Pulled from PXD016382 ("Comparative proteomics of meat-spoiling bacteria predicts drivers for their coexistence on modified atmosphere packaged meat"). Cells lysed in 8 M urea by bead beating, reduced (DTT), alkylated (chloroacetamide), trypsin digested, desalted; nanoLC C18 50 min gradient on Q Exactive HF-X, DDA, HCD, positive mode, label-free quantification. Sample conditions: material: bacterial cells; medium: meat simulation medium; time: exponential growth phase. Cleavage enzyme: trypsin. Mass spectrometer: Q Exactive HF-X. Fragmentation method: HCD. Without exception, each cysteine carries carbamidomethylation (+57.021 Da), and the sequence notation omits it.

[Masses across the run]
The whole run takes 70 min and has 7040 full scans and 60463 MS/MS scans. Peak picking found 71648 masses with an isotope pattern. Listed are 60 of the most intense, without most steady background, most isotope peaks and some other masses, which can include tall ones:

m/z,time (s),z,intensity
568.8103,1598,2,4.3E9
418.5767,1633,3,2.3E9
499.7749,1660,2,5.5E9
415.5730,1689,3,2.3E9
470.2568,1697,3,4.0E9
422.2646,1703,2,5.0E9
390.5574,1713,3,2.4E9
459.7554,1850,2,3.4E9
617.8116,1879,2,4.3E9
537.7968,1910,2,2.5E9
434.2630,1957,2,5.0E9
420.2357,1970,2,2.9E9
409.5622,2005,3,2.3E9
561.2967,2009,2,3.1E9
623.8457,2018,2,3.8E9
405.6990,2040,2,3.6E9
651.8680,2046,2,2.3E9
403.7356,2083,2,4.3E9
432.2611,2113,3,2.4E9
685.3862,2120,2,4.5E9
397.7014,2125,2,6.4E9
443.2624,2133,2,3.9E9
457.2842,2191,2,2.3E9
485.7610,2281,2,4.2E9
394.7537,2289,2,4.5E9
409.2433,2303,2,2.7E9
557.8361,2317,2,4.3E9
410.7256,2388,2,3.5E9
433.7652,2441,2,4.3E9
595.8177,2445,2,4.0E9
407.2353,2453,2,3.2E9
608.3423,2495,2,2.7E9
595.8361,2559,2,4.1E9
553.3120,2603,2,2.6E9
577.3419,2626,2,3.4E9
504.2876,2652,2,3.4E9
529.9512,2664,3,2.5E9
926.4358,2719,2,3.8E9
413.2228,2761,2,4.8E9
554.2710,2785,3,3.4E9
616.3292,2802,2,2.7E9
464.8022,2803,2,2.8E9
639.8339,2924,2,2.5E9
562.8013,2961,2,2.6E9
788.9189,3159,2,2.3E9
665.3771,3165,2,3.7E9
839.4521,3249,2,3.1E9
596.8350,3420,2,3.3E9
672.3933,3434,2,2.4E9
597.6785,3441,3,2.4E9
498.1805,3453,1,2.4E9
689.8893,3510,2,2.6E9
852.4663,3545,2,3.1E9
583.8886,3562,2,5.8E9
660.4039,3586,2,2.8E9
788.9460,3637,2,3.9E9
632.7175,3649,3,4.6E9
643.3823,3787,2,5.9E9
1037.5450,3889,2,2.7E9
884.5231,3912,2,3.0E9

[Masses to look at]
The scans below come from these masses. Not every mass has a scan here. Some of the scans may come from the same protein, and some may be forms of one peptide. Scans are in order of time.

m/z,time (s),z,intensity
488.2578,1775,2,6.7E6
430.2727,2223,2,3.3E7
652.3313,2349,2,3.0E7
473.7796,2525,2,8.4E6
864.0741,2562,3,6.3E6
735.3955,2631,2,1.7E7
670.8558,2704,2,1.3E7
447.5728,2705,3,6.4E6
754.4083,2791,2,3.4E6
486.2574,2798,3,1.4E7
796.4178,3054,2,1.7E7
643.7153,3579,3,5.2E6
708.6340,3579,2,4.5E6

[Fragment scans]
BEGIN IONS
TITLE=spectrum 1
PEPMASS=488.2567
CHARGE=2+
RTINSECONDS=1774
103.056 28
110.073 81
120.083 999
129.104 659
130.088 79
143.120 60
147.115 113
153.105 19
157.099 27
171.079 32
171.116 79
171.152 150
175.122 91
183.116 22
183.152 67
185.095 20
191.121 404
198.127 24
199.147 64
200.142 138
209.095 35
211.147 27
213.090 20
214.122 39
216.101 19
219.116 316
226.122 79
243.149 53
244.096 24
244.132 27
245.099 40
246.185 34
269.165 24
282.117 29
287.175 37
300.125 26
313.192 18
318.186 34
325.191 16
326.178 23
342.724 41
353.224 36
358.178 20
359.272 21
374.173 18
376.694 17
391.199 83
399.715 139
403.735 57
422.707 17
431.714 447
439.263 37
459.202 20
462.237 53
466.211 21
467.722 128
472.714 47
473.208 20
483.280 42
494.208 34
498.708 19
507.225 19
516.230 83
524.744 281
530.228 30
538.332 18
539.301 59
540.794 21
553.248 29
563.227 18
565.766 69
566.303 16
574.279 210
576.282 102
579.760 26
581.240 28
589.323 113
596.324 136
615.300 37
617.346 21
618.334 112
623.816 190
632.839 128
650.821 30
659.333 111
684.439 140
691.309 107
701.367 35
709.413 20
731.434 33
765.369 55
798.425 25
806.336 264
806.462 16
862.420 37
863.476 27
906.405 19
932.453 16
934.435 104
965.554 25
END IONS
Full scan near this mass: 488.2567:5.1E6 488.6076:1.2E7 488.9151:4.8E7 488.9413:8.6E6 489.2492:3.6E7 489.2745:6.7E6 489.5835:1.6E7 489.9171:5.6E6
Shortlist:
1) IPM(+15.99)SENIR (probable)
Peak labels:
y1: 175.122
a2: 183.152
b2: 211.147
y7-CH4SO^2: 399.715
y7-H2O^2: 422.707
y7^2: 431.714
y5: 618.334
y6-CH4SO: 701.367
y6: 765.369
y7-CH4SO: 798.425
y7: 862.420
Further peaks fit a co-eluting peptide: FAVVNKDDNASER, 3+, precursor 488.91. Ions: b2 219.116, b3 318.186, y3 391.199, y4 462.237, y5 576.282, y6 691.309, y7 806.336, y8 934.435

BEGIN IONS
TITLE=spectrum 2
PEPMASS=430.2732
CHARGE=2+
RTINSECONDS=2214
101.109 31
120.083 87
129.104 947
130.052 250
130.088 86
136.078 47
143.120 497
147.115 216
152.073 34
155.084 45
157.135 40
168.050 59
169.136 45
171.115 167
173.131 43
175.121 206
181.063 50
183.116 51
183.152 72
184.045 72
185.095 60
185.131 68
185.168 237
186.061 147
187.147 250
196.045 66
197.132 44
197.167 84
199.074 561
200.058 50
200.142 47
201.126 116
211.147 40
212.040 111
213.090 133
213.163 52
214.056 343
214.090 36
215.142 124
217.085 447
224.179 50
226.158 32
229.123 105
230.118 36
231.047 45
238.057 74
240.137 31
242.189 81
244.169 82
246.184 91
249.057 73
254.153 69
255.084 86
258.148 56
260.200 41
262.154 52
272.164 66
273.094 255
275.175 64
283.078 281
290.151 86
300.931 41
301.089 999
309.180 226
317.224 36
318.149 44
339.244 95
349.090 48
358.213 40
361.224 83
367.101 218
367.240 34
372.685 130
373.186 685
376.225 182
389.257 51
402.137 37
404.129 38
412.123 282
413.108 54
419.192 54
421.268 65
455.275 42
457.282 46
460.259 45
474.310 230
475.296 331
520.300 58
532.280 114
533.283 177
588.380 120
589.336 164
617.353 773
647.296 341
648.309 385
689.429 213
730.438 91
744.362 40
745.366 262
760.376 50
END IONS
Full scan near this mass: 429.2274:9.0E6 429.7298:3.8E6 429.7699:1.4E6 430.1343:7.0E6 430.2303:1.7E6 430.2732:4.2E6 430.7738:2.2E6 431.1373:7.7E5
Shortlist:
1) GLTIVTQK (secure)
Peak labels:
Imm-K: 101.109
y1-H2O: 129.104
y1-NH3: 130.088
a2: 143.120
y1: 147.115
b2: 171.115
a3: 244.169
b3-H2O: 254.153
y2-NH3: 258.148
b3: 272.164
y2: 275.175
y3-H2O: 358.213
b4-H2O: 367.240
y3: 376.225
parent-H2O^2: 421.268
y4-H2O: 457.282
y4: 475.296
y5: 588.380
y6: 689.429

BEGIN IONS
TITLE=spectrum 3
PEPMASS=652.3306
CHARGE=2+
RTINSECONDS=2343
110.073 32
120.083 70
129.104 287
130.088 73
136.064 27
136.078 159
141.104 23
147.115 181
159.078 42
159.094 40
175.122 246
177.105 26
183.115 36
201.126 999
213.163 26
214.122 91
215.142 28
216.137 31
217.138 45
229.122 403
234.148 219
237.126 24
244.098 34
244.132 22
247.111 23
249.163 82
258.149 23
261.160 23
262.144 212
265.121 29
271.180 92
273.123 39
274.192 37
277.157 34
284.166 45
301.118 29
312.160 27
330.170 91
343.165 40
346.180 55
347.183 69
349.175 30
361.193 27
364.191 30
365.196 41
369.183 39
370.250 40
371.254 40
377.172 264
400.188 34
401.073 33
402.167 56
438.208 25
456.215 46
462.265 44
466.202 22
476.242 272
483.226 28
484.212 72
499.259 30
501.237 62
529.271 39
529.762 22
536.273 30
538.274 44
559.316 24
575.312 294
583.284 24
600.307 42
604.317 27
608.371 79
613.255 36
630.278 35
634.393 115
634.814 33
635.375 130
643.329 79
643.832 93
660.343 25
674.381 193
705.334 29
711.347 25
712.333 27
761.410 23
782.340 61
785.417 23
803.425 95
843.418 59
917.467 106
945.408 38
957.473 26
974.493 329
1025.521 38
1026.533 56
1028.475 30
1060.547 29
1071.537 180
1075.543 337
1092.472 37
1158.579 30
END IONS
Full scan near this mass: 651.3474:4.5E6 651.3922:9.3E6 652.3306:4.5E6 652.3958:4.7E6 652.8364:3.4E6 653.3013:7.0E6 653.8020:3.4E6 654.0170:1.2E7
Shortlist:
1) DLTGNEVVVDDK (secure)
Peak labels:
y1-H2O: 129.104
y1-NH3: 130.088
y1: 147.115
int(TG): 159.078
a2: 201.126
int(LT): 215.142
b2: 229.122
int(NE): 244.098
y2-H2O: 244.132
y2: 262.144
int(TGN): 273.123
int(GNE): 301.118
b3-H2O: 312.160
b3: 330.170
int(NEV): 343.165
b4-H2O: 369.183
y3: 377.172
int(GNEV): 400.188
int(TGNE): 402.167
y4: 476.242
b5-H2O: 483.226
b5-NH3: 484.212
b5: 501.237
y10-H2O^2: 529.271
y10-NH3^2: 529.762
y10^2: 538.274
y5: 575.312
b6-NH3: 613.255
b6: 630.278
parent-H2O^2: 643.329
parent-H2O^2 M+1: 643.832
y6: 674.381
b7-H2O: 711.347
y7-H2O: 785.417
y7: 803.425
y8: 917.467
y9-NH3: 957.473
y9: 974.493
y10: 1075.543
Further peaks fit a co-eluting peptide: VNFYYENDNK, 2+, precursor 653.30. Ions: b2 214.122, y2 261.160, b3 361.193, y6 782.340, y7 945.408, y8 1092.472

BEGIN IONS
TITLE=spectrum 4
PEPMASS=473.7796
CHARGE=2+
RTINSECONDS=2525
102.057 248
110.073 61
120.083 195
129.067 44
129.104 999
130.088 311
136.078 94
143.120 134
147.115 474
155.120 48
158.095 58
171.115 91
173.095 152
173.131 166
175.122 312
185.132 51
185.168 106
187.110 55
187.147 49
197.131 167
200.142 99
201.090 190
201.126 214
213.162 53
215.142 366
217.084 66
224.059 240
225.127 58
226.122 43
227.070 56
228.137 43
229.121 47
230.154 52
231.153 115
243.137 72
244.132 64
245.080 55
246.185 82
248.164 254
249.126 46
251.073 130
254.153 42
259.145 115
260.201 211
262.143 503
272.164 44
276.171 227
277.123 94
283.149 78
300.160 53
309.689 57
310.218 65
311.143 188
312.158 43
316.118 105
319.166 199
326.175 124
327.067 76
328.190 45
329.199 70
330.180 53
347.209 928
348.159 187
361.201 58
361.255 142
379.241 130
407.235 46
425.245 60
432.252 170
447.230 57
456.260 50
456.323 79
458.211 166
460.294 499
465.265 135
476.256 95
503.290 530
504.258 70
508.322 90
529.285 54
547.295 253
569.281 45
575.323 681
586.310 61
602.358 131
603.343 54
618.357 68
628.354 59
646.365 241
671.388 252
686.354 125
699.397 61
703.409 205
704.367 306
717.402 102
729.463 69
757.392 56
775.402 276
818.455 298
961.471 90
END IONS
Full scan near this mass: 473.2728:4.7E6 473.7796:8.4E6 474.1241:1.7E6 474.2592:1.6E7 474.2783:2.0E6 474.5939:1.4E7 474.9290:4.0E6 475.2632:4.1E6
Shortlist:
1) KFYFITK (probable)
Peak labels:
Imm-F: 120.083
y1-H2O: 129.104
y1-NH3: 130.088
Imm-Y: 136.078
y1: 147.115
y2-H2O: 230.154
y2: 248.164
b2-NH3: 259.145
b2: 276.171
parent-NH3^2: 465.265
y4: 508.322
b4-NH3: 569.281
b4: 586.310
y5: 671.388
b5: 699.397
y6: 818.455
Further peaks fit a co-eluting peptide: ELTVALGDK, 2+, precursor 473.27. Ions: b2 243.137, y2 262.143, y3 319.166, y4 432.252, y5 503.290, y6 602.358, y7 703.409

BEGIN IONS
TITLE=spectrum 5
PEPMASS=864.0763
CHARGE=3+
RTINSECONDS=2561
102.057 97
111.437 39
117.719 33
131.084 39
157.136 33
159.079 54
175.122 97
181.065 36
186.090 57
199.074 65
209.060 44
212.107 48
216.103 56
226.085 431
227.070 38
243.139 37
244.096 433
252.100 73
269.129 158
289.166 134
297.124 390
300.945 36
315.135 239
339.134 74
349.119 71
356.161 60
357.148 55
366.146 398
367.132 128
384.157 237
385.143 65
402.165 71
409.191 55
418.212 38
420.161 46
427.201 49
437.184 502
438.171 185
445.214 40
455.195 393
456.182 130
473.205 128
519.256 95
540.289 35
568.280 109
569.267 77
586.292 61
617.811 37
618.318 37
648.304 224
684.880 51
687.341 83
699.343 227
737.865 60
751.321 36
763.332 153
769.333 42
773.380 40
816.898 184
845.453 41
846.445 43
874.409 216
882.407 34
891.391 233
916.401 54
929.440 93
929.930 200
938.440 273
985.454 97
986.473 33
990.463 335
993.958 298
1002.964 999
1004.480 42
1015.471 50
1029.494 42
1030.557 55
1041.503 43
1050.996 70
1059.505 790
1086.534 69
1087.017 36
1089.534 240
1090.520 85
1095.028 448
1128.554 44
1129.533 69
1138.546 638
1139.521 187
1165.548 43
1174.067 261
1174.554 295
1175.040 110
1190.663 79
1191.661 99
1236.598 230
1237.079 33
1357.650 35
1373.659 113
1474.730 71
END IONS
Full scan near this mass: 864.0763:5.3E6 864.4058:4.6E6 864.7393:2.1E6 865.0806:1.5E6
Shortlist:
1) ENASAIEQDSATHFVVQDETENR (secure)
Peak labels:
a1: 102.057
int(AS-CO): 131.084
int(AS): 159.079
y1: 175.122
int(NA): 186.090
a2: 216.103
b2-H2O: 226.085
b2-NH3: 227.070
int(IE): 243.139
b2: 244.096
y2: 289.166
b3-H2O: 297.124
b3: 315.135
b4-H2O: 384.157
b4-NH3: 385.143
b4: 402.165
y3: 418.212
b5-H2O: 455.195
b5-NH3: 456.182
b5: 473.205
y4: 519.256
b6-H2O: 568.280
b6-NH3: 569.267
b6: 586.292
y5: 648.304
y11^2: 687.341
y12^2: 737.865
y6: 763.332
y13^2: 773.380
y14^2: 816.898
y15^2: 874.409
y7: 891.391
y16-H2O^2: 929.440
y16-NH3^2: 929.930
y16^2: 938.440
y8: 990.463
y17-H2O^2: 993.958
y17^2: 1002.964
y18-NH3^2: 1050.996
y18^2: 1059.505
y9: 1089.534
y19^2: 1095.028
y20-H2O^2: 1129.533
y20^2: 1138.546
y21-NH3^2: 1165.548
y21^2: 1174.067
y10: 1236.598
y11: 1373.659

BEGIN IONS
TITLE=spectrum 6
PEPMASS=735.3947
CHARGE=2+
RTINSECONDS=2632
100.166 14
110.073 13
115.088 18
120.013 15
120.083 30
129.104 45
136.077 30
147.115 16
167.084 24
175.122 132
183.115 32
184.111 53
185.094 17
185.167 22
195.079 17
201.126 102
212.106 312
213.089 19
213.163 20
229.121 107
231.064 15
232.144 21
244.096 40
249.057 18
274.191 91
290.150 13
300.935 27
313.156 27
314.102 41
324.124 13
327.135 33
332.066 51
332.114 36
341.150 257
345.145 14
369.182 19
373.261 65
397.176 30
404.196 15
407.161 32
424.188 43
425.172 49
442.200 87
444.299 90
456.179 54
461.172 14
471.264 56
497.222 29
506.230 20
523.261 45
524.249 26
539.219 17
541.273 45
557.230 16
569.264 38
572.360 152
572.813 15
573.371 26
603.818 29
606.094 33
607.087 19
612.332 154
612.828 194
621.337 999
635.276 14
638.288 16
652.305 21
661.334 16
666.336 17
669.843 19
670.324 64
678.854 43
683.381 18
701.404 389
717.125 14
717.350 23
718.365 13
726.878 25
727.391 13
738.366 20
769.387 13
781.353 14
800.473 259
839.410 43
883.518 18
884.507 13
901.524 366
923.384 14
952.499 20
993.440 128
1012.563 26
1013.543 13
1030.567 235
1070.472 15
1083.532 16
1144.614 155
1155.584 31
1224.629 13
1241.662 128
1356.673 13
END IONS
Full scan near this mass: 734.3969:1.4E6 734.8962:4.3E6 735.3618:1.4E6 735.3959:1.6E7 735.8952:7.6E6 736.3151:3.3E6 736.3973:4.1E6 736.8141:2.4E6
Shortlist:
1) IDPNETVEQAVVR (secure)
Peak labels:
y1: 175.122
int(PN-CO): 184.111
int(DP-CO): 185.094
a2: 201.126
int(PN): 212.106
int(DP): 213.089
b2: 229.121
int(NE): 244.096
y2: 274.191
int(DPN): 327.135
int(PNE): 341.150
int(NET): 345.145
y3: 373.261
int(PNET): 442.200
y4: 444.299
int(DPNE): 456.179
a5: 541.273
b5: 569.264
y5: 572.360
y10^2: 572.813
y11-H2O^2: 612.332
y11-NH3^2: 612.828
y11^2: 621.337
b6-H2O: 652.305
y12-H2O^2: 669.843
y12^2: 678.854
y6: 701.404
parent-NH3^2: 726.878
b7: 769.387
y7: 800.473
y8-H2O: 883.518
y8: 901.524
y9-H2O: 1012.563
y9-NH3: 1013.543
y9: 1030.567
y10: 1144.614
y11-NH3: 1224.629
y11: 1241.662

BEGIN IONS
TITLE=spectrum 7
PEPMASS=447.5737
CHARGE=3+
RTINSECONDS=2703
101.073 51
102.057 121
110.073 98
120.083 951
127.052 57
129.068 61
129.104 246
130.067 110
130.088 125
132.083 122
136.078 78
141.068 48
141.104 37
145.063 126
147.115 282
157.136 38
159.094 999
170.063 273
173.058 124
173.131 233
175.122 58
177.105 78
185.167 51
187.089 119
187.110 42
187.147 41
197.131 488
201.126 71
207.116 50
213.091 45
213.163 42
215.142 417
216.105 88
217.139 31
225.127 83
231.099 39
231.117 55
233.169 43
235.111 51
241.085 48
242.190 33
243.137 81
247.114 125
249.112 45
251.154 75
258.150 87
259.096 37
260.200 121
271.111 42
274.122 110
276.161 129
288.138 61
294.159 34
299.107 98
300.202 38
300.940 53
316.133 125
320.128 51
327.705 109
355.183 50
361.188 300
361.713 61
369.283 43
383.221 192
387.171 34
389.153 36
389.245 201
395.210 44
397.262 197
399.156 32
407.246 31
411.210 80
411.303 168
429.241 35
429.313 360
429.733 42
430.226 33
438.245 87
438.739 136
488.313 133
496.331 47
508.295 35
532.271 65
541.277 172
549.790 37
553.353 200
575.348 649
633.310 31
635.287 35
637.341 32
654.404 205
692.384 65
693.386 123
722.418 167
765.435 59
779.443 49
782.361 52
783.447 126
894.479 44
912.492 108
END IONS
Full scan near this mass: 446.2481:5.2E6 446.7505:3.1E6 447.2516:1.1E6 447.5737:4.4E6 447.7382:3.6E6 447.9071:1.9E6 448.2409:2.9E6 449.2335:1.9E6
Shortlist:
1) ELWEETGVHLK (secure)
Peak labels:
a1: 102.057
Imm-H: 110.073
y1-H2O: 129.104
y1-NH3: 130.088
y1: 147.115
Imm-W: 159.094
a2: 215.142
b2-H2O: 225.127
y2-H2O: 242.190
b2: 243.137
int(TGV): 258.150
y2: 260.200
int(GVH): 294.159
y6^2: 327.705
y7-H2O^2: 383.221
int(TGVH): 395.210
y3: 397.262
int(GVHL): 407.246
b3-H2O: 411.210
y4: 496.331
y9-NH3^2: 541.277
y9^2: 549.790
y5: 553.353
y6: 654.404
y7-H2O: 765.435
y7: 783.447
y8-H2O: 894.479
y8: 912.492

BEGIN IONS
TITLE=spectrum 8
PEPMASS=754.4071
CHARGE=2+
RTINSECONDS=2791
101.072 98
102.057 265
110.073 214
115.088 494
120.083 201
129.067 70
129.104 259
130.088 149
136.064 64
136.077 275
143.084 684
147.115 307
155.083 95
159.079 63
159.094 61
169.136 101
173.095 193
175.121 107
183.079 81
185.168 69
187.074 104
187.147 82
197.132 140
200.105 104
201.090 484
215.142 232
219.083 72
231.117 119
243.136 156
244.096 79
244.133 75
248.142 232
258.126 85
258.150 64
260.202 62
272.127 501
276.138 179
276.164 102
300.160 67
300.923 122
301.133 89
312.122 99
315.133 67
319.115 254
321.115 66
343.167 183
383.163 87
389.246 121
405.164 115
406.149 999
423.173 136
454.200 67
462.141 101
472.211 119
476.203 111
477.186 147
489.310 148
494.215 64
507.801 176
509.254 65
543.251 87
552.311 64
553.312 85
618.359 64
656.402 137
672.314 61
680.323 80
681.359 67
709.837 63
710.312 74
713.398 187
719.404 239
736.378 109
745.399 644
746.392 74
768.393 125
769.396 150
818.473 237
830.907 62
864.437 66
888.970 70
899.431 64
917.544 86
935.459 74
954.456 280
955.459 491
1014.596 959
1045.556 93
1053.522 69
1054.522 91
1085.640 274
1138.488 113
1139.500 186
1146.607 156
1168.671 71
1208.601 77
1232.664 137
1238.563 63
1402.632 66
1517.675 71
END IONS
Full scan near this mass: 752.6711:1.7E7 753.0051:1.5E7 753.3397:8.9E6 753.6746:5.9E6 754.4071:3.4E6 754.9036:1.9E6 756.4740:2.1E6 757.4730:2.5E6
Shortlist:
1) QFM(+15.99)APVVTEGTALK (secure)
Peak labels:
a1: 101.072
Imm-E: 102.057
Imm-F: 120.083
y1-H2O: 129.104
y1-NH3: 130.088
y1: 147.115
a2: 248.142
b2-H2O: 258.126
y2: 260.202
b2: 276.138
b3-H2O: 405.164
b3-NH3: 406.149
b3: 423.173
b4-H2O: 476.203
b4-NH3: 477.186
y5: 489.310
b4: 494.215
y10^2: 507.801
y6: 618.359
y7: 719.404
parent-H2O^2: 745.399
y8: 818.473
y9: 917.544
y10: 1014.596
y11: 1085.640
y12-CH4SO: 1168.671
y12: 1232.664

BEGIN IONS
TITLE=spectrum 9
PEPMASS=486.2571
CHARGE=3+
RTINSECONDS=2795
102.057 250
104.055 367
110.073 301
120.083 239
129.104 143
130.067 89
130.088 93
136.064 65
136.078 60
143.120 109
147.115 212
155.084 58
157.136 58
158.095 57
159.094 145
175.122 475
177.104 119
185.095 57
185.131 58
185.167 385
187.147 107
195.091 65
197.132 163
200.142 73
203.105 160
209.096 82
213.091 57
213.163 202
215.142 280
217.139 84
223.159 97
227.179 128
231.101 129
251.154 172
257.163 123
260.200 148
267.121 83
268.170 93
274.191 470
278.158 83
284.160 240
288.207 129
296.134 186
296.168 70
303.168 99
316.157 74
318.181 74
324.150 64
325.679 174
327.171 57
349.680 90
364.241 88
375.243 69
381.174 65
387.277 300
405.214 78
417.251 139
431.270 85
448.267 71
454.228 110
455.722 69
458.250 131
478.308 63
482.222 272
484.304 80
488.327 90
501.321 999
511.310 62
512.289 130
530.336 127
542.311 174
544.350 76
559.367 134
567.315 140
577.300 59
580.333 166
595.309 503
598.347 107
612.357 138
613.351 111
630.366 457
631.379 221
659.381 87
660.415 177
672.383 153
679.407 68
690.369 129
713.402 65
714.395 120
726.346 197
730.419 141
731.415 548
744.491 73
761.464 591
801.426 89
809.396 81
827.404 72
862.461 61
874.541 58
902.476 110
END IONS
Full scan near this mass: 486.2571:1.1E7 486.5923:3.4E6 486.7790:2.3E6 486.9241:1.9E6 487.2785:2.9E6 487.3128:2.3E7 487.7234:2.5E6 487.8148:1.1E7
Shortlist:
1) TGHWLMTENIVR (secure)
Peak labels:
Imm-E: 102.057
Imm-M: 104.055
Imm-H: 110.073
y1-NH3: 158.095
Imm-W: 159.094
y1: 175.122
y2-NH3: 257.163
y2: 274.191
int(GHW): 381.174
y3: 387.277
a4: 454.228
b4: 482.222
y4: 501.321
a5: 567.315
b5-H2O: 577.300
b5: 595.309
y5-H2O: 612.357
y5: 630.366
y6-H2O: 713.402
y6-NH3: 714.395
b6: 726.346
y6: 731.415
b7-H2O: 809.396
b7: 827.404
y7: 862.461
Further peaks fit a co-eluting peptide: EIADLLNGK, 2+, precursor 486.78. Ions: y1 147.115, y3 318.181, y4 431.270, y5 544.350, y6 659.381, y7 730.419

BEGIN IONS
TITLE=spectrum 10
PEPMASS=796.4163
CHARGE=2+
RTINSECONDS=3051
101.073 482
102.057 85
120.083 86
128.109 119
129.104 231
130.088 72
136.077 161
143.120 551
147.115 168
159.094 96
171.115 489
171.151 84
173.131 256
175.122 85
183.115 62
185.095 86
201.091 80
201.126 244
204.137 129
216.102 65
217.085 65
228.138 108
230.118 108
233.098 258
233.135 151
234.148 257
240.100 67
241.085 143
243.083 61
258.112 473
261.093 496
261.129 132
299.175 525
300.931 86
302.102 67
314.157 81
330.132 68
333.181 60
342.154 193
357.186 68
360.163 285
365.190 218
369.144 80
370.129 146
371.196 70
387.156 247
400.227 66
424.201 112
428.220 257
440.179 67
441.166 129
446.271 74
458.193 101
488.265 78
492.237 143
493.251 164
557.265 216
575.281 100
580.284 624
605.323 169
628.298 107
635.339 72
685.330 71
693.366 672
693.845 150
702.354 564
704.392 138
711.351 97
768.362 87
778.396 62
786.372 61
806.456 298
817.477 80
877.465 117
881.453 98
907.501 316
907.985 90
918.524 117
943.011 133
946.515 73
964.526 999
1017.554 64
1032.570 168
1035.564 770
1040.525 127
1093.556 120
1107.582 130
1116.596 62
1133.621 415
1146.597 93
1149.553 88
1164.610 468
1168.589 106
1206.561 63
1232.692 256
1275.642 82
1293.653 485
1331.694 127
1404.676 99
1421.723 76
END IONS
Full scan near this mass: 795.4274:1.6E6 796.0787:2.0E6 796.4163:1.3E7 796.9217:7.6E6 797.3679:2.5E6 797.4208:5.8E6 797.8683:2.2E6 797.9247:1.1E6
Shortlist:
1) AVQEEAGTILSQMSK (secure)
Peak labels:
Imm-Q: 101.073
Imm-E: 102.057
y1-H2O: 129.104
y1-NH3: 130.088
a2: 143.120
y1: 147.115
b2: 171.115
int(LS-CO): 173.131
int(LS-H2O): 183.115
int(EA): 201.091
int(LS): 201.126
int(SQ): 216.102
int(VQ): 228.138
int(AGT): 230.118
y2: 234.148
int(QE-H2O): 240.100
int(QE): 258.112
b3: 299.175
int(EEA): 330.132
y3: 365.190
int(QEE-H2O): 369.144
int(QEE): 387.156
a4: 400.227
b4: 428.220
int(QEEA): 458.193
y4: 493.251
b5: 557.265
y5: 580.284
b6: 628.298
b7: 685.330
y6: 693.366
y13-H2O^2: 702.354
b8-H2O: 768.362
b8: 786.372
y7: 806.456
b9-H2O: 881.453
y8: 907.501
y9-H2O: 946.515
y9: 964.526
y10-H2O: 1017.554
y10: 1035.564
y11-H2O: 1146.597
y11: 1164.610
y12-H2O: 1275.642
y12: 1293.653
y13-NH3: 1404.676
y13: 1421.723
Further peaks fit a co-eluting peptide: EMVVTNTIVLTEDK, 2+, precursor 796.42. Ions: b2 261.093, b3 360.163, y4 492.237, y5 605.323, y6 704.392, y7 817.477, y8 918.524, y9 1032.570, y10 1133.621, y11 1232.692

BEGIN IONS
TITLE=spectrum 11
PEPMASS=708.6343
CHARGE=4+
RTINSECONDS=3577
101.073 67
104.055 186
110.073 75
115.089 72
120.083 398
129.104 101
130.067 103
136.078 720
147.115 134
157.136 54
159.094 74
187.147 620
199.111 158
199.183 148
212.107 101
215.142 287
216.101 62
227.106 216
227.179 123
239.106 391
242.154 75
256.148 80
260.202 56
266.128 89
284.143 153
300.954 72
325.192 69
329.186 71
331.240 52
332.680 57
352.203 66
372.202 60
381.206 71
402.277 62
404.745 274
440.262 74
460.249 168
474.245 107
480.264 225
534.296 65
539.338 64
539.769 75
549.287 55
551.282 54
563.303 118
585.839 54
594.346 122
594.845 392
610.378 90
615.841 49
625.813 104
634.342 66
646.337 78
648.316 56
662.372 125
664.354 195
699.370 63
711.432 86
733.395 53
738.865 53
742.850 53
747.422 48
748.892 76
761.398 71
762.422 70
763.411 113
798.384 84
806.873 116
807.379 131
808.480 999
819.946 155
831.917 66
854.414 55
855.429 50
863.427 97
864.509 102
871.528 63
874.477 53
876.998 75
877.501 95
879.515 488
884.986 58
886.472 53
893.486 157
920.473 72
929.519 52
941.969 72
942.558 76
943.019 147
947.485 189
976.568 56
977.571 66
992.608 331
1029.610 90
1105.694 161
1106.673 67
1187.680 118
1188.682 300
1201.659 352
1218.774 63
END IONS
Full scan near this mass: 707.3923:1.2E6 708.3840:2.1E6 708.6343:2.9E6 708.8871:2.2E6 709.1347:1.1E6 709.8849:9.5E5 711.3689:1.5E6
Shortlist:
1) LTHQPSPWMGDFSQLLLAPTAGHVVK isolated at M+1 (secure)
Peak labels:
Imm-Q: 101.073
Imm-M: 104.055
Imm-H: 110.073
Imm-F: 120.083
y1-H2O: 129.104
y1: 147.115
Imm-W: 159.094
a2: 187.147
int(PT): 199.111
int(LL-CO): 199.183
b2: 215.142
int(SQ): 216.101
int(LL): 227.179
int(QL): 242.154
int(PW-CO): 256.148
int(HQ): 266.128
int(PW): 284.143
int(SQL): 329.186
b6^2: 332.680
b3: 352.203
b7-H2O^2: 372.202
b7^2: 381.206
y8^2: 404.745
y9^2: 440.262
b8^2: 474.245
b4: 480.264
y5: 539.338
b9^2: 539.769
int(PTAGHV): 563.303
y6: 610.378
b6-H2O: 646.337
b6: 664.354
y7: 711.432
b13^2: 742.850
b7: 761.398
b14^2: 806.873
b14^2 M+1: 807.379
y8: 808.480
b15-H2O^2: 854.414
b15^2: 863.427
y17^2: 876.998
y17^2 M+1: 877.501
y9: 879.515
b8: 947.485
y10: 992.608
y11: 1105.694
y12: 1218.774

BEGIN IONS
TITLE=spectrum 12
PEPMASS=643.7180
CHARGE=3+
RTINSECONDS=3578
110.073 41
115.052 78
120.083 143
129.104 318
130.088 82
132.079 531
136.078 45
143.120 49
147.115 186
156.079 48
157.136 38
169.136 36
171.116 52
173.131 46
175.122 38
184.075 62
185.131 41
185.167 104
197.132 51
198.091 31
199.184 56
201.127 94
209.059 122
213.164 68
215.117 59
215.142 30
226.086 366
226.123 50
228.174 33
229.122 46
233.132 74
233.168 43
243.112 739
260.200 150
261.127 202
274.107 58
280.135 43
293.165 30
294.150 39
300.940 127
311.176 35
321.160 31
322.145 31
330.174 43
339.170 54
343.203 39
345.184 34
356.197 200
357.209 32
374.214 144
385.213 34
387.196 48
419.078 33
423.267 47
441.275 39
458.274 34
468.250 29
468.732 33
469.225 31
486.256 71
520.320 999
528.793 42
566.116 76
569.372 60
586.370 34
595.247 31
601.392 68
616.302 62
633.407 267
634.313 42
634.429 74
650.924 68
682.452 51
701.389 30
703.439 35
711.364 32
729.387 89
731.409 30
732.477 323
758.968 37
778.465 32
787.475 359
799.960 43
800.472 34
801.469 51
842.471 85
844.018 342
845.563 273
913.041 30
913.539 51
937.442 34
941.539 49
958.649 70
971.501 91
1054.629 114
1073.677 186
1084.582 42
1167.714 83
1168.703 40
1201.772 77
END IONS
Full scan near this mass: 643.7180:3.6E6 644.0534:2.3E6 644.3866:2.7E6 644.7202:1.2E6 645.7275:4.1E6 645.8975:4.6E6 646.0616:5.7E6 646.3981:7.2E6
Shortlist:
1) NQLGTDVKDILVIPYIK (secure)
Peak labels:
y1-H2O: 129.104
y1-NH3: 130.088
Imm-Y: 136.078
int(LG-CO): 143.120
y1: 147.115
int(LG): 171.116
int(LV-CO): 185.167
int(DI-CO): 201.127
int(LV): 213.164
a2: 215.117
b2-NH3: 226.086
int(VK): 228.174
int(DI): 229.122
int(PY-CO): 233.132
b2: 243.112
y2: 260.200
int(PY): 261.127
int(GTD): 274.107
b3-NH3: 339.170
int(DVK): 343.203
b3: 356.197
int(IPY): 374.214
int(LGTD): 387.196
y3: 423.267
int(DILV): 441.275
b9^2: 486.256
y4: 520.320
y10^2: 601.392
y5: 633.407
y11^2: 650.924
y6: 732.477
y13^2: 758.968
y14-H2O^2: 778.465
y14^2: 787.475
y15^2: 844.018
y7: 845.563
y8: 958.649
b9: 971.501
y9: 1073.677
b10: 1084.582
y10: 1201.772

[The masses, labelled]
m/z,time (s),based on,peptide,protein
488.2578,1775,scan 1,IPM(+15.99)SENIR,trmL
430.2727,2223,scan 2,GLTIVTQK,Putative hemin transport system permease protein HrtB (A0A1D2KZ04)
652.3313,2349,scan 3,DLTGNEVVVDDK,Putative hemin transport system permease protein HrtB (A0A1D2KZ04)
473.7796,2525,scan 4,KFYFITK,trmL
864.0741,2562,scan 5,ENASAIEQDSATHFVVQDETENR,Putative hemin transport system permease protein HrtB (A0A1D2KZ04)
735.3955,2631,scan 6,IDPNETVEQAVVR,NUDIX domain-containing protein (A0A1D2KHC3)
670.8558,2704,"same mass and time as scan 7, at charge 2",ELWEETGVHLK,NUDIX domain-containing protein (A0A1D2KHC3)
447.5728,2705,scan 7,ELWEETGVHLK,NUDIX domain-containing protein (A0A1D2KHC3)
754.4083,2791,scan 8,QFM(+15.99)APVVTEGTALK,Putative hemin transport system permease protein HrtB (A0A1D2KZ04)
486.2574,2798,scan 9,TGHWLMTENIVR,NUDIX domain-containing protein (A0A1D2KHC3)
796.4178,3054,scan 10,AVQEEAGTILSQMSK,Putative membrane protein containing permease domain (A0A2X0QIV9)
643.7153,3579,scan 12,NQLGTDVKDILVIPYIK,NUDIX domain-containing protein (A0A1D2KHC3)
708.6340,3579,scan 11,LTHQPSPWMGDFSQLLLAPTAGHVVK isolated at M+1,Alpha-mannosidase (A0A1D2KUH3)

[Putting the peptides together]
- Scans 1 and 4: 2 peptides of Putative tRNA (cytidine(34)-2'-O)-methyltransferase (trmL, A0A1D2K9R3). These scans cover residues 75-81 and 125-132 of its 171 residues.
- Scans 2, 3, 5 and 8: 4 peptides of Putative hemin transport system permease protein HrtB (BTBSAS_10223, A0A1D2KZ04). These scans cover residues 42-64, 116-141 and 219-226 of its 363 residues.
- Scans 6, 7, 9 and 12: 4 peptides of NUDIX domain-containing protein (CNY62_11455, A0A1D2KHC3). These scans cover residues 19-47 and 56-79 of its 164 residues.